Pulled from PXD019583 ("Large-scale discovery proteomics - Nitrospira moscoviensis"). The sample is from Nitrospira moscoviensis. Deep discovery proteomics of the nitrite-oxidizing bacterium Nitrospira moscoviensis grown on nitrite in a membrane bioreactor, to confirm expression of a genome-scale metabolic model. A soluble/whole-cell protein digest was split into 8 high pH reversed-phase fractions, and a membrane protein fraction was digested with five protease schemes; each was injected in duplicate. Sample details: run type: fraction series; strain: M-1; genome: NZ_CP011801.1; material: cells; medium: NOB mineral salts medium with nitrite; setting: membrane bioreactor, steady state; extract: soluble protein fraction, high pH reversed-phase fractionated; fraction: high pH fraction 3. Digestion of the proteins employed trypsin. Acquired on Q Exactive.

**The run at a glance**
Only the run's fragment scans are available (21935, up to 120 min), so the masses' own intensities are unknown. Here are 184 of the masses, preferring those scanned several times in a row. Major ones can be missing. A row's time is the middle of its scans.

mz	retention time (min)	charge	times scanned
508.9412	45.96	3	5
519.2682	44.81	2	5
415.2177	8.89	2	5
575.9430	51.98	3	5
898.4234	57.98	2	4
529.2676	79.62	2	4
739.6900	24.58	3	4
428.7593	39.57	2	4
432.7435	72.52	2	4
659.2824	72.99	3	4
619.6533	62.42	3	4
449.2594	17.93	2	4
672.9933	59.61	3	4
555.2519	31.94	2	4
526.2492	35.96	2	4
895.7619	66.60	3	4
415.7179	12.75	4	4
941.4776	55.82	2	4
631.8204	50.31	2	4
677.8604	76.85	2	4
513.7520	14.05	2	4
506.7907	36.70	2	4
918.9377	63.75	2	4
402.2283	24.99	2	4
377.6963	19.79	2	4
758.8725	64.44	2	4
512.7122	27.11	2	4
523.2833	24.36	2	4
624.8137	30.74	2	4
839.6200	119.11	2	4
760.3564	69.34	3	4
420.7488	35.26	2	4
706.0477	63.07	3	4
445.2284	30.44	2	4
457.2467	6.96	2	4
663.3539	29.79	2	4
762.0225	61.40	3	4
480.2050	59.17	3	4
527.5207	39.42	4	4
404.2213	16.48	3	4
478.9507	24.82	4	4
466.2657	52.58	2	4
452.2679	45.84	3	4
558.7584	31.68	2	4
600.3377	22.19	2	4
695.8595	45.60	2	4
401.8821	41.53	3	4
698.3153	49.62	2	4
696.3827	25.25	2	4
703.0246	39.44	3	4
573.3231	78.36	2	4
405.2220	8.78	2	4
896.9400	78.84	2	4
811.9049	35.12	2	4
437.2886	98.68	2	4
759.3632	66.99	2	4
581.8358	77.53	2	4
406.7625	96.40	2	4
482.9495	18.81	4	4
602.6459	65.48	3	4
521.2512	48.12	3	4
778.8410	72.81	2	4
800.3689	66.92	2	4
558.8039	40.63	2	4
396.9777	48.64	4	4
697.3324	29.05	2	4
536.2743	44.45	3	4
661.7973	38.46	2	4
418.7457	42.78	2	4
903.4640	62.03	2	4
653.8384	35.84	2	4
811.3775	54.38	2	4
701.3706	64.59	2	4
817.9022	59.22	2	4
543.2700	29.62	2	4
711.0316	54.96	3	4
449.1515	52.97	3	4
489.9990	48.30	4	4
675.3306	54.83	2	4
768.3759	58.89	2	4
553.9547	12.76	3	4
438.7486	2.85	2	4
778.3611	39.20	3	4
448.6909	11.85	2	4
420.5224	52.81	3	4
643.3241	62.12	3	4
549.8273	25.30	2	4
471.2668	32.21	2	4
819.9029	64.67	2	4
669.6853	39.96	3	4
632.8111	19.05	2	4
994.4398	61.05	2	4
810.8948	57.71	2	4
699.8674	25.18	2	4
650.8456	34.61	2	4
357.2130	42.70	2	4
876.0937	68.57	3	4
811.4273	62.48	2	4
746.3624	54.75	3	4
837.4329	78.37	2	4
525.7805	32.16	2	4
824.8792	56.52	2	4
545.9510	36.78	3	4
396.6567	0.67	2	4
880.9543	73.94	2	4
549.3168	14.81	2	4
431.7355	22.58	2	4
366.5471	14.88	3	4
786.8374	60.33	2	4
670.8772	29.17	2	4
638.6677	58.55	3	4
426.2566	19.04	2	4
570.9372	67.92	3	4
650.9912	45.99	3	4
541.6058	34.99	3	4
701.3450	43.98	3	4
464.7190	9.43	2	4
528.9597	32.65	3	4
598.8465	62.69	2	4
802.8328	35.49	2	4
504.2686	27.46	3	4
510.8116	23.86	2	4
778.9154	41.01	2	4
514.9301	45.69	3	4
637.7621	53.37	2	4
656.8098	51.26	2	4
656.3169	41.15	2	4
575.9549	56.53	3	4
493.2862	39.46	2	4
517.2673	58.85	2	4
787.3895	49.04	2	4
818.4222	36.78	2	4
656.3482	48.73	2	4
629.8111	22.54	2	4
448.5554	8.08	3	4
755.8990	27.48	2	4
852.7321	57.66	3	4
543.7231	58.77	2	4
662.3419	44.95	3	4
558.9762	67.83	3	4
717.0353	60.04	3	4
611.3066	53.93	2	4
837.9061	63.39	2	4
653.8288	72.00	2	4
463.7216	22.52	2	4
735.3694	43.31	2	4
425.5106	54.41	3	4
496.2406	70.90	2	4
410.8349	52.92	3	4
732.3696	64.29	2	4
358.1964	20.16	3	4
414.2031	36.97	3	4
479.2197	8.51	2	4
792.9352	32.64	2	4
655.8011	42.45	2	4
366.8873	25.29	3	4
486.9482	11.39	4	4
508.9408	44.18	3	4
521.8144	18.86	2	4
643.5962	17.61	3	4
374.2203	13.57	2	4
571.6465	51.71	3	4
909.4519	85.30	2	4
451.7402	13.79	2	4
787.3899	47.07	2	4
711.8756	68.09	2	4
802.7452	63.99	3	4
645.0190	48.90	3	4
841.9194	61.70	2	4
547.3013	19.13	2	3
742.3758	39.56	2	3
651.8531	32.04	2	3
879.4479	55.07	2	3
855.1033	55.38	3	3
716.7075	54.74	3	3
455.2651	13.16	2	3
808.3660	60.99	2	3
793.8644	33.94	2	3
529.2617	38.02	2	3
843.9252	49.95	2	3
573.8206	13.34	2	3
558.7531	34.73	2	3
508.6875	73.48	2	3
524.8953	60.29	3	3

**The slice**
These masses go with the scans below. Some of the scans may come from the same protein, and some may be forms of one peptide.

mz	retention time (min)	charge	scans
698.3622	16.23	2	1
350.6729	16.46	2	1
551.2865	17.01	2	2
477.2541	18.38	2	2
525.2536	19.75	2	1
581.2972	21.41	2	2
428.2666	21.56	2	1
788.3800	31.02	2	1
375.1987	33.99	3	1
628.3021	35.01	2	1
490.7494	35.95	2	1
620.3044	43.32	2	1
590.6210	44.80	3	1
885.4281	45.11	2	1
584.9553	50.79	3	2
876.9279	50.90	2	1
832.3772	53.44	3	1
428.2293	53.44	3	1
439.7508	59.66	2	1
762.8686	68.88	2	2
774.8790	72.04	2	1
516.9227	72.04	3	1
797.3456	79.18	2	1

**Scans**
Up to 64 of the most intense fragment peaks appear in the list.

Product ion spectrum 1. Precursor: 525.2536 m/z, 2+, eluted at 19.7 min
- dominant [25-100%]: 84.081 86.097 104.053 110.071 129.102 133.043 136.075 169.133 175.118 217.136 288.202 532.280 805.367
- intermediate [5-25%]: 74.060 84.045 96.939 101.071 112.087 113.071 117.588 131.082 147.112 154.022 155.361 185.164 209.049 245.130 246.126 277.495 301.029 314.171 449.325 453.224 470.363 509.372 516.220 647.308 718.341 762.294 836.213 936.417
Peptide call: LMSADGSNVR
Posterior probability: 0.99
From: Protein TolB (tolB, A0A0K2GGW8)
Marked peaks: imm(L/I) 86.097, imm(M) 104.053, imm(R-NH3) 112.087, y1 175.118, a2 217.136, b2 245.130, y5 532.280, y6 647.308, y7 718.341, y8 805.367, y9 936.417

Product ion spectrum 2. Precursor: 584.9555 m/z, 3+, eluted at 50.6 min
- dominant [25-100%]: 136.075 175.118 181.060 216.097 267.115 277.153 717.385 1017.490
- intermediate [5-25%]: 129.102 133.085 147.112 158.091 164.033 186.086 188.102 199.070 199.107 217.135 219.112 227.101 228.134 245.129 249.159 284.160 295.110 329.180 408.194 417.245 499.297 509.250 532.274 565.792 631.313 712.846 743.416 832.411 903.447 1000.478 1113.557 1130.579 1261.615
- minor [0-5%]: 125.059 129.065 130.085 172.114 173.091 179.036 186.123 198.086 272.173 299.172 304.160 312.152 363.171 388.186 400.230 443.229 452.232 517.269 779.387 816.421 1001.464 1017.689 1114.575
Peptide call: SQIYMINADGKDLER
Posterior probability: 0.99
From: Protein TolB (tolB, A0A0K2GGW8)
Marked peaks: imm(Y) 136.075, y1-NH3 158.091, y1 175.118, NA internal 186.086, GK internal 186.123, a2 188.102, b2-H2O 198.086, b2-NH3 199.070, b2 216.097, MI-CO internal 217.135, IN internal 228.134, MI internal 245.129, IY-CO internal 249.159, YM-CO internal 267.115, IY internal 277.153, YM internal 295.110, INA internal 299.172, y2 304.160, b3-NH3 312.152, b3 329.180, y7-NH3++ 408.194, y3 417.245, y8-H2O++ 443.229, y8++ 452.232, y9++ 509.250, y4 532.274, y10++ 565.792, y11++ 631.313, y12++ 712.846, y6 717.385, y7 832.411, y8 903.447, y9 1017.490, y10-NH3 1113.557, y10 1130.579, y11 1261.615

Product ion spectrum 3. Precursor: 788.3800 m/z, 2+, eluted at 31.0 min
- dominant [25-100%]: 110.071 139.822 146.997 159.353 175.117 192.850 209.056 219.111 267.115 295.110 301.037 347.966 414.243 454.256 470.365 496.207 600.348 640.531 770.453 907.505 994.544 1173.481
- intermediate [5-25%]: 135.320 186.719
Peptide call: YMEGTSHGIVSPAAR
Posterior probability: 0.99
From: Glycosyl transferase family 2 (NITMOv2_3513, A0A0K2GG31)
Marked peaks: imm(H) 110.071, y1 175.117, a2 267.115, b2 295.110, y4 414.243, y9++ 454.256, y6 600.348, y8 770.453, y9 907.505, y10 994.544

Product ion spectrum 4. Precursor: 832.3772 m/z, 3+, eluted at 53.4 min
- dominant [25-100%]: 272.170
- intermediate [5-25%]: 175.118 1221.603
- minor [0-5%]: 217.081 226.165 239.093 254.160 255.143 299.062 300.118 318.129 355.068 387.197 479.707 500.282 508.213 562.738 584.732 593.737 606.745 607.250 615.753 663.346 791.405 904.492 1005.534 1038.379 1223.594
Peptide call: unknown

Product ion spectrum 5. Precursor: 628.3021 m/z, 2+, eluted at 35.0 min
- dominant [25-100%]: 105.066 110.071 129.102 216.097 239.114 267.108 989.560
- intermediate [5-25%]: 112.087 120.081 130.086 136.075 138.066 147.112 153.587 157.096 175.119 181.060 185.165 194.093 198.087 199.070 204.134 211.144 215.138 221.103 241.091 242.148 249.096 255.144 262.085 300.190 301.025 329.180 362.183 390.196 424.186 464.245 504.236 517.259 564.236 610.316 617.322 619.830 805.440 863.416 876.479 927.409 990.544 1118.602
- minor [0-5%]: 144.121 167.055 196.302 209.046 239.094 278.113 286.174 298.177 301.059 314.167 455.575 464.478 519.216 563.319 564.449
Peptide call: SQIYM(ox)INADGK
Posterior probability: 0.99
From: Protein TolB (tolB, A0A0K2GGW8)
Marked peaks: y1-H2O 129.102, y1-NH3 130.086, imm(Y) 136.075, y1 147.112, b2-H2O 198.087, b2-NH3 199.070, y2 204.134, b2 216.097, b3 329.180, y4 390.196, IYM(ox) internal 424.186, y5 504.236, y6 617.322, y8-CH4SO 863.416
Looks chimeric with: HELAEIVSTTR [z=2] - y1 175.119, b2 267.108, y4 464.245, y7 805.440, y8 876.479, y9 989.560, y10 1118.602

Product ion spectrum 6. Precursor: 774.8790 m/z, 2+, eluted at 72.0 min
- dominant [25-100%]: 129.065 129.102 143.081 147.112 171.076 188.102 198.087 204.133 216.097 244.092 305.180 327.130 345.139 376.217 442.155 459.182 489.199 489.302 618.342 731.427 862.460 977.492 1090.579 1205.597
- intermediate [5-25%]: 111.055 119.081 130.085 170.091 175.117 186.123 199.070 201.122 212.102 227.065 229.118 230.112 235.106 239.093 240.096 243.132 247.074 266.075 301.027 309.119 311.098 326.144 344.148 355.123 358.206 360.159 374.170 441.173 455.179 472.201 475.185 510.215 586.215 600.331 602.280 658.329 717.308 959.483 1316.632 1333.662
Peptide call: NTQDIDMIELATGK
Posterior probability: 0.99
From: Protein TolB (tolB, A0A0K2GGW8)
Marked peaks: y1-H2O 129.102, y1-NH3 130.085, y1 147.112, y2-H2O 186.123, a2 188.102, b2-H2O 198.087, b2-NH3 199.070, DI-CO internal 201.122, y2 204.133, TQ-H2O internal 212.102, b2 216.097, DI internal 229.118, TQ internal 230.112, IE internal 243.132, QD internal 244.092, DM internal 247.074, y3 305.180, b3-H2O 326.144, b3-NH3 327.130, TQD internal 345.139, y4-H2O 358.206, IDM internal 360.159, MIE internal 374.170, y4 376.217, b4-H2O 441.173, b4-NH3 442.155, b4 459.182, QDID internal 472.201, DIDM internal 475.185, DMIE internal 489.199, y5 489.302, y6-H2O 600.331, y6 618.342, y12-H2O++ 658.329, y7 731.427, y8 862.460, y9-H2O 959.483, y9 977.492, y10 1090.579, y11 1205.597, y12-NH3 1316.632, y12 1333.662

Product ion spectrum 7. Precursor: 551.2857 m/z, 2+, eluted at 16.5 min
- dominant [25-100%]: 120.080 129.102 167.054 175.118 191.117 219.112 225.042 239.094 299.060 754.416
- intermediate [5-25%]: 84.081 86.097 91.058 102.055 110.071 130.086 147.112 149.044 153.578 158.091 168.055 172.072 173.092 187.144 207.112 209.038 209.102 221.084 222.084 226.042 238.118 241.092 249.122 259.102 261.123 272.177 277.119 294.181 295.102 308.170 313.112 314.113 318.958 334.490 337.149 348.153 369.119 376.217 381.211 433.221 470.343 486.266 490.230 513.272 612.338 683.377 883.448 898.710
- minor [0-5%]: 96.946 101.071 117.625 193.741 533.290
Peptide call: AFEAAVHAGTK
Posterior probability: 0.99
From: 7-cyano-7-deazaguanine synthase (queC, A0A0K2G9F9)
Marked peaks: imm(K-NH3) 84.081, imm(E) 102.055, imm(H) 110.071, imm(F) 120.080, y1-H2O 129.102, y1-NH3 130.086, y1 147.112, a2 191.117, b2 219.112, AVH internal 308.170, b3 348.153, y4 376.217, y9-H2O++ 433.221, b5 490.230, y5 513.272, y6 612.338, y7 683.377, y8 754.416, y9 883.448

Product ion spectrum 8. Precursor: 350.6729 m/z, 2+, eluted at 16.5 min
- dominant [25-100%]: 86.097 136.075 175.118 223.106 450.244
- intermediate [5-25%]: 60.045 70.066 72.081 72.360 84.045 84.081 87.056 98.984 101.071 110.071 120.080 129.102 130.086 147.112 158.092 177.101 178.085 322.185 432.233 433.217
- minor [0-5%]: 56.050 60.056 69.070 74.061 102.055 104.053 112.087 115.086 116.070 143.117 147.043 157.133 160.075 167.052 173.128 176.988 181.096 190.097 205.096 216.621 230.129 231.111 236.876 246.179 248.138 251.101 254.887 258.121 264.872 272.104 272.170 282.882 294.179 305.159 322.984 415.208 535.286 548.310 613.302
Peptide call: none found

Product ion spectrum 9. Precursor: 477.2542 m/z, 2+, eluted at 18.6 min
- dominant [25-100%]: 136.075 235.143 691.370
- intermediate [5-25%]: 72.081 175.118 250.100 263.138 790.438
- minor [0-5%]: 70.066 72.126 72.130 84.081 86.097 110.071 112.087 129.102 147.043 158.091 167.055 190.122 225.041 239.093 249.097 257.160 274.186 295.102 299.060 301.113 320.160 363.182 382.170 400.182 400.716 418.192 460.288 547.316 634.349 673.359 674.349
Peptide call: YVGSSSVVR
Posterior probability: 0.99
From: Protein TolB (tolB, A0A0K2GGW8)
Marked peaks: imm(V) 72.081, imm(R-NH3) 112.087, imm(Y) 136.075, y1-NH3 158.091, y1 175.118, a2 235.143, y2-NH3 257.160, b2 263.138, y2 274.186, b3 320.160, y4 460.288, y5 547.316, y6 634.349, y7-H2O 673.359, y7-NH3 674.349, y7 691.370, y8 790.438

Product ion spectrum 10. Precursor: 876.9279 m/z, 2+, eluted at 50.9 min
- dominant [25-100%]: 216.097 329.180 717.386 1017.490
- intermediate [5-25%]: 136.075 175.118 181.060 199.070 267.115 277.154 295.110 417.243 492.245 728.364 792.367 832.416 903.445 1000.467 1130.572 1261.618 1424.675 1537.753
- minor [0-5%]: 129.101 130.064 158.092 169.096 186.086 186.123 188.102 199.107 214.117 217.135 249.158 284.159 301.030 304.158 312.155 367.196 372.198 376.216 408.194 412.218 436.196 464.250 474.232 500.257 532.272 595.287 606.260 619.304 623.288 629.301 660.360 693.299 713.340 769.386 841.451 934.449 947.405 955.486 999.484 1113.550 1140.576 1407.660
The same neutral mass as scan 2, at another charge and at about the same time. Shared peaks include scan 2's y3, y4, y6, y7, y8, y9, y10 and y11.
Peptide call: SQIYMINADGKDLER
Posterior probability: 0.99
From: Protein TolB (tolB, A0A0K2GGW8)
Marked peaks: imm(Y) 136.075, y1-NH3 158.092, y1 175.118, NA internal 186.086, GK internal 186.123, a2 188.102, b2-NH3 199.070, b2 216.097, IY-CO internal 249.158, YM-CO internal 267.115, IY internal 277.154, YM internal 295.110, y2 304.158, b3-NH3 312.155, b3 329.180, y7-NH3++ 408.194, y3 417.243, a4 464.250, b4-H2O 474.232, b4 492.245, y4 532.272, a5 595.287, b5-NH3 606.260, b5 623.288, y5 660.360, y6 717.386, y13++ 769.386, y7 832.416, y8 903.445, y9-H2O 999.484, y9-NH3 1000.467, y9 1017.490, y10-NH3 1113.550, y10 1130.572, y11 1261.618, y12-NH3 1407.660, y12 1424.675, y13 1537.753

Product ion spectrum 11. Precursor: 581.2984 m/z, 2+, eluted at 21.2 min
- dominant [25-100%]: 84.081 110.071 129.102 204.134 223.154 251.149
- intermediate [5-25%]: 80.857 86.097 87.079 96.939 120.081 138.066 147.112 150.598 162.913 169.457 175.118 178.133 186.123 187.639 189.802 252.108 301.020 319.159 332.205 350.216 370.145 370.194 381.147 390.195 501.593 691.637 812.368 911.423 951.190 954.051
Peptide call: HLVFSSTADGK
Posterior probability: 0.99
From: Protein TolB (tolB, A0A0K2GGW8)
Marked peaks: imm(K-NH3) 84.081, imm(L/I) 86.097, imm(H) 110.071, imm(F) 120.081, y1-H2O 129.102, y1 147.112, y2-H2O 186.123, y2 204.134, a2 223.154, b2 251.149, y3 319.159, b3-H2O 332.205, b3 350.216, y4 390.195, y8 812.368

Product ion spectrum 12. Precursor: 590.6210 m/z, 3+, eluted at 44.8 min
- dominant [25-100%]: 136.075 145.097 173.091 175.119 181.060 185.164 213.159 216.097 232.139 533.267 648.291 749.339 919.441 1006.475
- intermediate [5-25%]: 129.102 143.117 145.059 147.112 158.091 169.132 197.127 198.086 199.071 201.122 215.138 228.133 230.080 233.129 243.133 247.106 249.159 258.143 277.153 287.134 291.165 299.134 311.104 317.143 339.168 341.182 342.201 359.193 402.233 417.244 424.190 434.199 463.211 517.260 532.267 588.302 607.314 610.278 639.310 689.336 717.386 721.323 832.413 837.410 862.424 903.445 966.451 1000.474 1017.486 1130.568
Peptide call: SQIYM(ox)INADGKDLER at M+1
Posterior probability: 0.99
From: Protein TolB (tolB, A0A0K2GGW8)
Marked peaks: imm(Y) 136.075, y1-NH3 158.091, y1 175.119, b2-H2O 198.086, b2-NH3 199.071, b2 216.097, y2-NH3 287.134, y6++ 359.193, y3 417.244, IYM(ox) internal 424.190, y4 532.267, y4 isotope 533.267, y11++ 639.310, y6 717.386, y7 832.413, y8 903.445, b8-H2O 919.441, y9-NH3 1000.474, y9 1017.486, y10 1130.568

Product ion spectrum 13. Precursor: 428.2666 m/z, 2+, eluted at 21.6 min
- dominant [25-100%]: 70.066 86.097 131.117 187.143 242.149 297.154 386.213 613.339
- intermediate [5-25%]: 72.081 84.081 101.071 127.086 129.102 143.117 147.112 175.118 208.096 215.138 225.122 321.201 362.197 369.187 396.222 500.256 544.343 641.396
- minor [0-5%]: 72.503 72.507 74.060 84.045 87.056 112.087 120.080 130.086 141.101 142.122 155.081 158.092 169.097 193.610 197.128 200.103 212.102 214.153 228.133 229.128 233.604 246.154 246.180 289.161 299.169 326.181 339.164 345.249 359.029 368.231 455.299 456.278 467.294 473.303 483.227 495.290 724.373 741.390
Peptide call: TLPAQVVK
Posterior probability: 0.99
From: Aminomethyltransferase (gcvT, A0A0K2G6S5)
Marked peaks: imm(P) 70.066, imm(V) 72.081, a1 74.060, imm(Q-NH3) 84.045, imm(K-NH3) 84.081, imm(L/I) 86.097, imm(Q) 101.071, y1-H2O 129.102, y1-NH3 130.086, PA-CO internal 141.101, y1 147.112, PA internal 169.097, a2 187.143, b2-H2O 197.128, AQ internal 200.103, b2 215.138, QV internal 228.133, y2 246.180, PAQ internal 297.154, AQV internal 299.169, y6++ 321.201, y3 345.249, PAQV internal 396.222, y4-H2O 455.299, y4-NH3 456.278, y4 473.303, PAQVV internal 495.290, y5 544.343, y6 641.396

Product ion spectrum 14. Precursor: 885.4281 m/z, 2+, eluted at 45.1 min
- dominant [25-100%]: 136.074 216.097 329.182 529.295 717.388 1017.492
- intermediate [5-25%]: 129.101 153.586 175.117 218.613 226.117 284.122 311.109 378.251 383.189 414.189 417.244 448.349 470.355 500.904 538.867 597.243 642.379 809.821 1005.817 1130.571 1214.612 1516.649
Peptide call: SQIYM(ox)INADGKDLER at M+1
Posterior probability: 0.99
From: Protein TolB (tolB, A0A0K2GGW8)
Marked peaks: imm(Y) 136.074, y1 175.117, b2 216.097, b3 329.182, y3 417.244, y6 717.388, y9 1017.492, y10 1130.571

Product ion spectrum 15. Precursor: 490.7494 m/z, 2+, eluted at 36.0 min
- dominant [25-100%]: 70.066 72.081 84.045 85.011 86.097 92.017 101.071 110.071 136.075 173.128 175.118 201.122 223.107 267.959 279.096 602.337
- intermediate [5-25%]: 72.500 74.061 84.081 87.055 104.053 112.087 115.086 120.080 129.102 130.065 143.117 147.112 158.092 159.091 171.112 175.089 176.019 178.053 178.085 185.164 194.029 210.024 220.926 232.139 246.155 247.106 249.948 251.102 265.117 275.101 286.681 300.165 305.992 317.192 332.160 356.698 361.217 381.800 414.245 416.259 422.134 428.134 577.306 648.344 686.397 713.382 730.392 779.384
Peptide call: SYQWVAAR
Posterior probability: 0.99
From: Methylated-DNA--protein-cysteine methyltransferase (ogt, A0A0K2GK77)
Marked peaks: imm(V) 72.081, imm(Q-NH3) 84.045, imm(Q) 101.071, imm(R-NH3) 112.087, imm(Y) 136.075, y1-NH3 158.092, imm(W) 159.091, y1 175.118, a2 223.107, y2 246.155, b2 251.102, y3-NH3 300.165, y3 317.192, y4 416.259, y5 602.337, y6 730.392

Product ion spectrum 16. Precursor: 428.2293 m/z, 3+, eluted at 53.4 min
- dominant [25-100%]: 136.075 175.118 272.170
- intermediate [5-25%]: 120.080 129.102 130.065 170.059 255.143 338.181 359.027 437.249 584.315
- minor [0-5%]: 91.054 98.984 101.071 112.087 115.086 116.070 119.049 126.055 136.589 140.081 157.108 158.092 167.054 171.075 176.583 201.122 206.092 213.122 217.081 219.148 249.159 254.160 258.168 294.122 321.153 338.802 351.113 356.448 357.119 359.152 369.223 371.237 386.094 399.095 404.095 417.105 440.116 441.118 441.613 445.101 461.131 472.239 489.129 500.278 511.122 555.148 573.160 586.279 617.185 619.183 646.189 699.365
Peptide call: GGIKDDIFVYR
Posterior probability: 0.99
From: Aminomethyltransferase (gcvT, A0A0K2G6S5)
Marked peaks: imm(R-NH3) 112.087, imm(F) 120.080, imm(Y) 136.075, y1-H2O 157.108, y1-NH3 158.092, y1 175.118, y2-NH3 321.153, y2 338.181, KDD internal 359.152, y3 437.249, IKDD internal 472.239, y4 584.315, b6 586.279, b7 699.365

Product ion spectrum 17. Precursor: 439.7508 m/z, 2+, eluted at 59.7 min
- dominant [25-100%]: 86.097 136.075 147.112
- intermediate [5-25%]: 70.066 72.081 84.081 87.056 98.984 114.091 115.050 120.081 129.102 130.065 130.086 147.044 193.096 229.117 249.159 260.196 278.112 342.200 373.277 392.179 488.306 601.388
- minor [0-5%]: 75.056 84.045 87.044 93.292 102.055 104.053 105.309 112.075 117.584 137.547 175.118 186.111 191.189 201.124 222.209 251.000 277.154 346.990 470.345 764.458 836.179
Peptide call: GGYLDLIK
Posterior probability: 0.99
From: O-methyltransferase, family 2:Generic methyltransferase (NITMOv2_1322, A0A0K2G9Y2)
Marked peaks: imm(K-NH3) 84.081, imm(L/I) 86.097, a2 87.056, b2 115.050, y1-H2O 129.102, y1-NH3 130.086, imm(Y) 136.075, y1 147.112, LD-CO internal 201.124, LD internal 229.117, YL-CO internal 249.159, y2 260.196, YL internal 277.154, b3 278.112, LDL internal 342.200, y3 373.277, YLD internal 392.179, y4 488.306, y5 601.388, y6 764.458

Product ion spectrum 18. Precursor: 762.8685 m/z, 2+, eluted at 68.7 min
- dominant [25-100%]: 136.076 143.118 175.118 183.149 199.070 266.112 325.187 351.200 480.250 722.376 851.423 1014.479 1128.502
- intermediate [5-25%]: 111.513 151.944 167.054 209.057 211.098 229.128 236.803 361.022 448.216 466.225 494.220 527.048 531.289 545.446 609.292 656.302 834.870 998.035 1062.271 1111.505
Peptide call: EGPLNYELEAYAR
Posterior probability: 0.99
From: Glycosyl transferase family 2 (NITMOv2_3513, A0A0K2GG31)
Marked peaks: imm(Y) 136.076, y1 175.118, y2-NH3 229.128, b3-H2O 266.112, y4 480.250, b5-NH3 494.220, y5 609.292, b6-H2O 656.302, y6 722.376, y7 851.423, y8 1014.479, y9-NH3 1111.505

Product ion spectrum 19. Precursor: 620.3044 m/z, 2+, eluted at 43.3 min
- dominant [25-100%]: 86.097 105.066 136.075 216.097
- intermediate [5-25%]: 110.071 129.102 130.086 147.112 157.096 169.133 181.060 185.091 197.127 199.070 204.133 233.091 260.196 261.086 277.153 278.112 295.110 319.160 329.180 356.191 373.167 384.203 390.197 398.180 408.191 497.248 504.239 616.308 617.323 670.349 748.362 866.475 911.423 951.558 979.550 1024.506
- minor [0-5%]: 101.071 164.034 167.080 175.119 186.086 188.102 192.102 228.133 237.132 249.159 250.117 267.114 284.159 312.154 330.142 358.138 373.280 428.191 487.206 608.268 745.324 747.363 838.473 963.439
Relative to scan 5, this peptide measures about 16.00 Da lighter. Shared peaks include scan 5's b2, b3, y1, y2, y4, y5 and y6.
Peptide call: SQIYMINADGK
Posterior probability: 0.99
From: Protein TolB (tolB, A0A0K2GGW8)
Marked peaks: imm(L/I) 86.097, imm(Q) 101.071, y1-H2O 129.102, y1-NH3 130.086, imm(Y) 136.075, y1 147.112, NA internal 186.086, a2 188.102, b2-NH3 199.070, y2 204.133, b2 216.097, IN internal 228.133, IY-CO internal 249.159, YM-CO internal 267.114, IY internal 277.153, YM internal 295.110, b3-NH3 312.154, y3 319.160, b3 329.180, y4-NH3 373.167, y4 390.197, IYM internal 408.191, y5 504.239, y6 617.323, y7 748.362, y8 911.423, y9 1024.506

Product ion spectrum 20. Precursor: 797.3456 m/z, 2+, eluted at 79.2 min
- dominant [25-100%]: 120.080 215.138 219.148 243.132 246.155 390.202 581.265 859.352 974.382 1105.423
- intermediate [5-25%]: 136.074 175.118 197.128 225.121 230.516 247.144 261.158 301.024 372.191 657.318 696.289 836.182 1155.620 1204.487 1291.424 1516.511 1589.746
Peptide call: ELFVMDYDGYDAR
Posterior probability: 0.99
From: Protein TolB (tolB, A0A0K2GGW8)
Marked peaks: imm(F) 120.080, imm(Y) 136.074, y1 175.118, a2 215.138, FV-CO internal 219.148, b2-H2O 225.121, b2 243.132, y2 246.155, FV internal 247.144, LF internal 261.158, b3-H2O 372.191, b3 390.202, y5 581.265, y6 696.289, y7 859.352, y8 974.382, y9 1105.423, y10 1204.487

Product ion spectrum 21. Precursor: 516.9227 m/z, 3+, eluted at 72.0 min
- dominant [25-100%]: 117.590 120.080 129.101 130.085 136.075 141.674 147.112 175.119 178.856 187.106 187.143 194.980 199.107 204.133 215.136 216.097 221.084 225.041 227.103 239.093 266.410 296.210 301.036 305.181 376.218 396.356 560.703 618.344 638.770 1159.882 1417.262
The same neutral mass as scan 6, at another charge and at about the same time. Recurring here: scan 6's b2, y1, y2, y3, y4 and y6.
Peptide call: NTQDIDMIELATGK
Posterior probability: 0.90
From: Protein TolB (tolB, A0A0K2GGW8)
Marked peaks: y1-H2O 129.101, y1-NH3 130.085, y1 147.112, y2-NH3 187.106, y2 204.133, b2 216.097, y3 305.181, y4 376.218, y6 618.344

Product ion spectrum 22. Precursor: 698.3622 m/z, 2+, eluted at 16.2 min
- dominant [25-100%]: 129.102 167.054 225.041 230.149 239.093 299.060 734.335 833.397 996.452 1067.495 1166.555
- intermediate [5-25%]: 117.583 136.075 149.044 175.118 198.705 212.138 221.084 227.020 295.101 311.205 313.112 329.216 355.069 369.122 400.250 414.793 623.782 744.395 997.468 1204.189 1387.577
Peptide call: TKVAYVSEQGSAR
Posterior probability: 0.99
From: Protein TolB (tolB, A0A0K2GGW8)
Marked peaks: imm(Y) 136.075, y1 175.118, b2-H2O 212.138, b2 230.149, b3-H2O 311.205, b3 329.216, b4 400.250, y7 734.335, y8 833.397, y9 996.452, y10 1067.495, y11 1166.555

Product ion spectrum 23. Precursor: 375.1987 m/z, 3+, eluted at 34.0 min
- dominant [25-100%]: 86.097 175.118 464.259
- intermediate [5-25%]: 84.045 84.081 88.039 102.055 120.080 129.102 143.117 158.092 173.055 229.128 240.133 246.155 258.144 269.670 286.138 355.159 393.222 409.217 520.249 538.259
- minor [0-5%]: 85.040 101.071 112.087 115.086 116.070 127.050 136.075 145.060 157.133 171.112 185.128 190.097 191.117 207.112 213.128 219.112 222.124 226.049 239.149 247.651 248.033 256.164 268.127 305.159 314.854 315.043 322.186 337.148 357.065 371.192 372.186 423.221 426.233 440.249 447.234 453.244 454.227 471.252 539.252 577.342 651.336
Peptide call: TRLGSASEFR
Posterior probability: 0.90
Marked peaks: imm(E-H2O) 84.045, imm(L/I) 86.097, imm(E) 102.055, imm(R-NH3) 112.087, imm(F) 120.080, y1-NH3 158.092, y1 175.118, LGS-H2O internal 240.133, LGS internal 258.144, y5++ 305.159, y2 322.186, y4-H2O 520.249, y4 538.259

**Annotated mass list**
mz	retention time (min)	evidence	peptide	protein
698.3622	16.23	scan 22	TKVAYVSEQGSAR	tolB
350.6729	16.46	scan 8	unknown	-
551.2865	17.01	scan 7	AFEAAVHAGTK	queC
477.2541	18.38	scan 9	YVGSSSVVR	tolB
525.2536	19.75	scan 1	LMSADGSNVR	tolB
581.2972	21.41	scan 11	HLVFSSTADGK	tolB
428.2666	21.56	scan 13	TLPAQVVK	gcvT
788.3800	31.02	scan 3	YMEGTSHGIVSPAAR	Glycosyl transferase family 2 (A0A0K2GG31)
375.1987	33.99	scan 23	TRLGSASEFR	-
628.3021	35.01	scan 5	SQIYM(ox)INADGK	tolB
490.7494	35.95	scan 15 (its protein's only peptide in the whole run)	SYQWVAAR	ogt (rests on one peptide)
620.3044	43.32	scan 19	SQIYMINADGK	tolB
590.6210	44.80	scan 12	SQIYM(ox)INADGKDLER at M+1	tolB
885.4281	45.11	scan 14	SQIYM(ox)INADGKDLER at M+1	tolB
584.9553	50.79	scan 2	SQIYMINADGKDLER	tolB
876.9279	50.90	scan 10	SQIYMINADGKDLER	tolB
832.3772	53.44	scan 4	unknown	-
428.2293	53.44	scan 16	GGIKDDIFVYR	gcvT
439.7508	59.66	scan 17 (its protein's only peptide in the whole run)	GGYLDLIK	O-methyltransferase, family 2:Generic methyltransferase (A0A0K2G9Y2) (rests on one peptide)
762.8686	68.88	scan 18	EGPLNYELEAYAR	Glycosyl transferase family 2 (A0A0K2GG31)
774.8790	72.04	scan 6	NTQDIDMIELATGK	tolB
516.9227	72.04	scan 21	NTQDIDMIELATGK	tolB
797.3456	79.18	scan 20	ELFVMDYDGYDAR	tolB

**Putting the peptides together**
- Scans 1, 2, 5, 6, 9, 10, 11, 12, 14, 19, 20, 21 and 22: 8 peptides of Protein TolB (tolB, A0A0K2GGW8). These scans cover residues 146-154, 177-202, 232-245, 326-335 and 400-425 of its 442 residues.
- Scans 3 and 18: 2 peptides of Glycosyl transferase family 2 (NITMOv2_3513, A0A0K2GG31). These scans cover residues 105-132 of its 267 residues.
- Scans 13 and 16: 2 peptides of Aminomethyltransferase (gcvT, A0A0K2G6S5). These scans cover residues 91-101 and 350-357 of its 367 residues.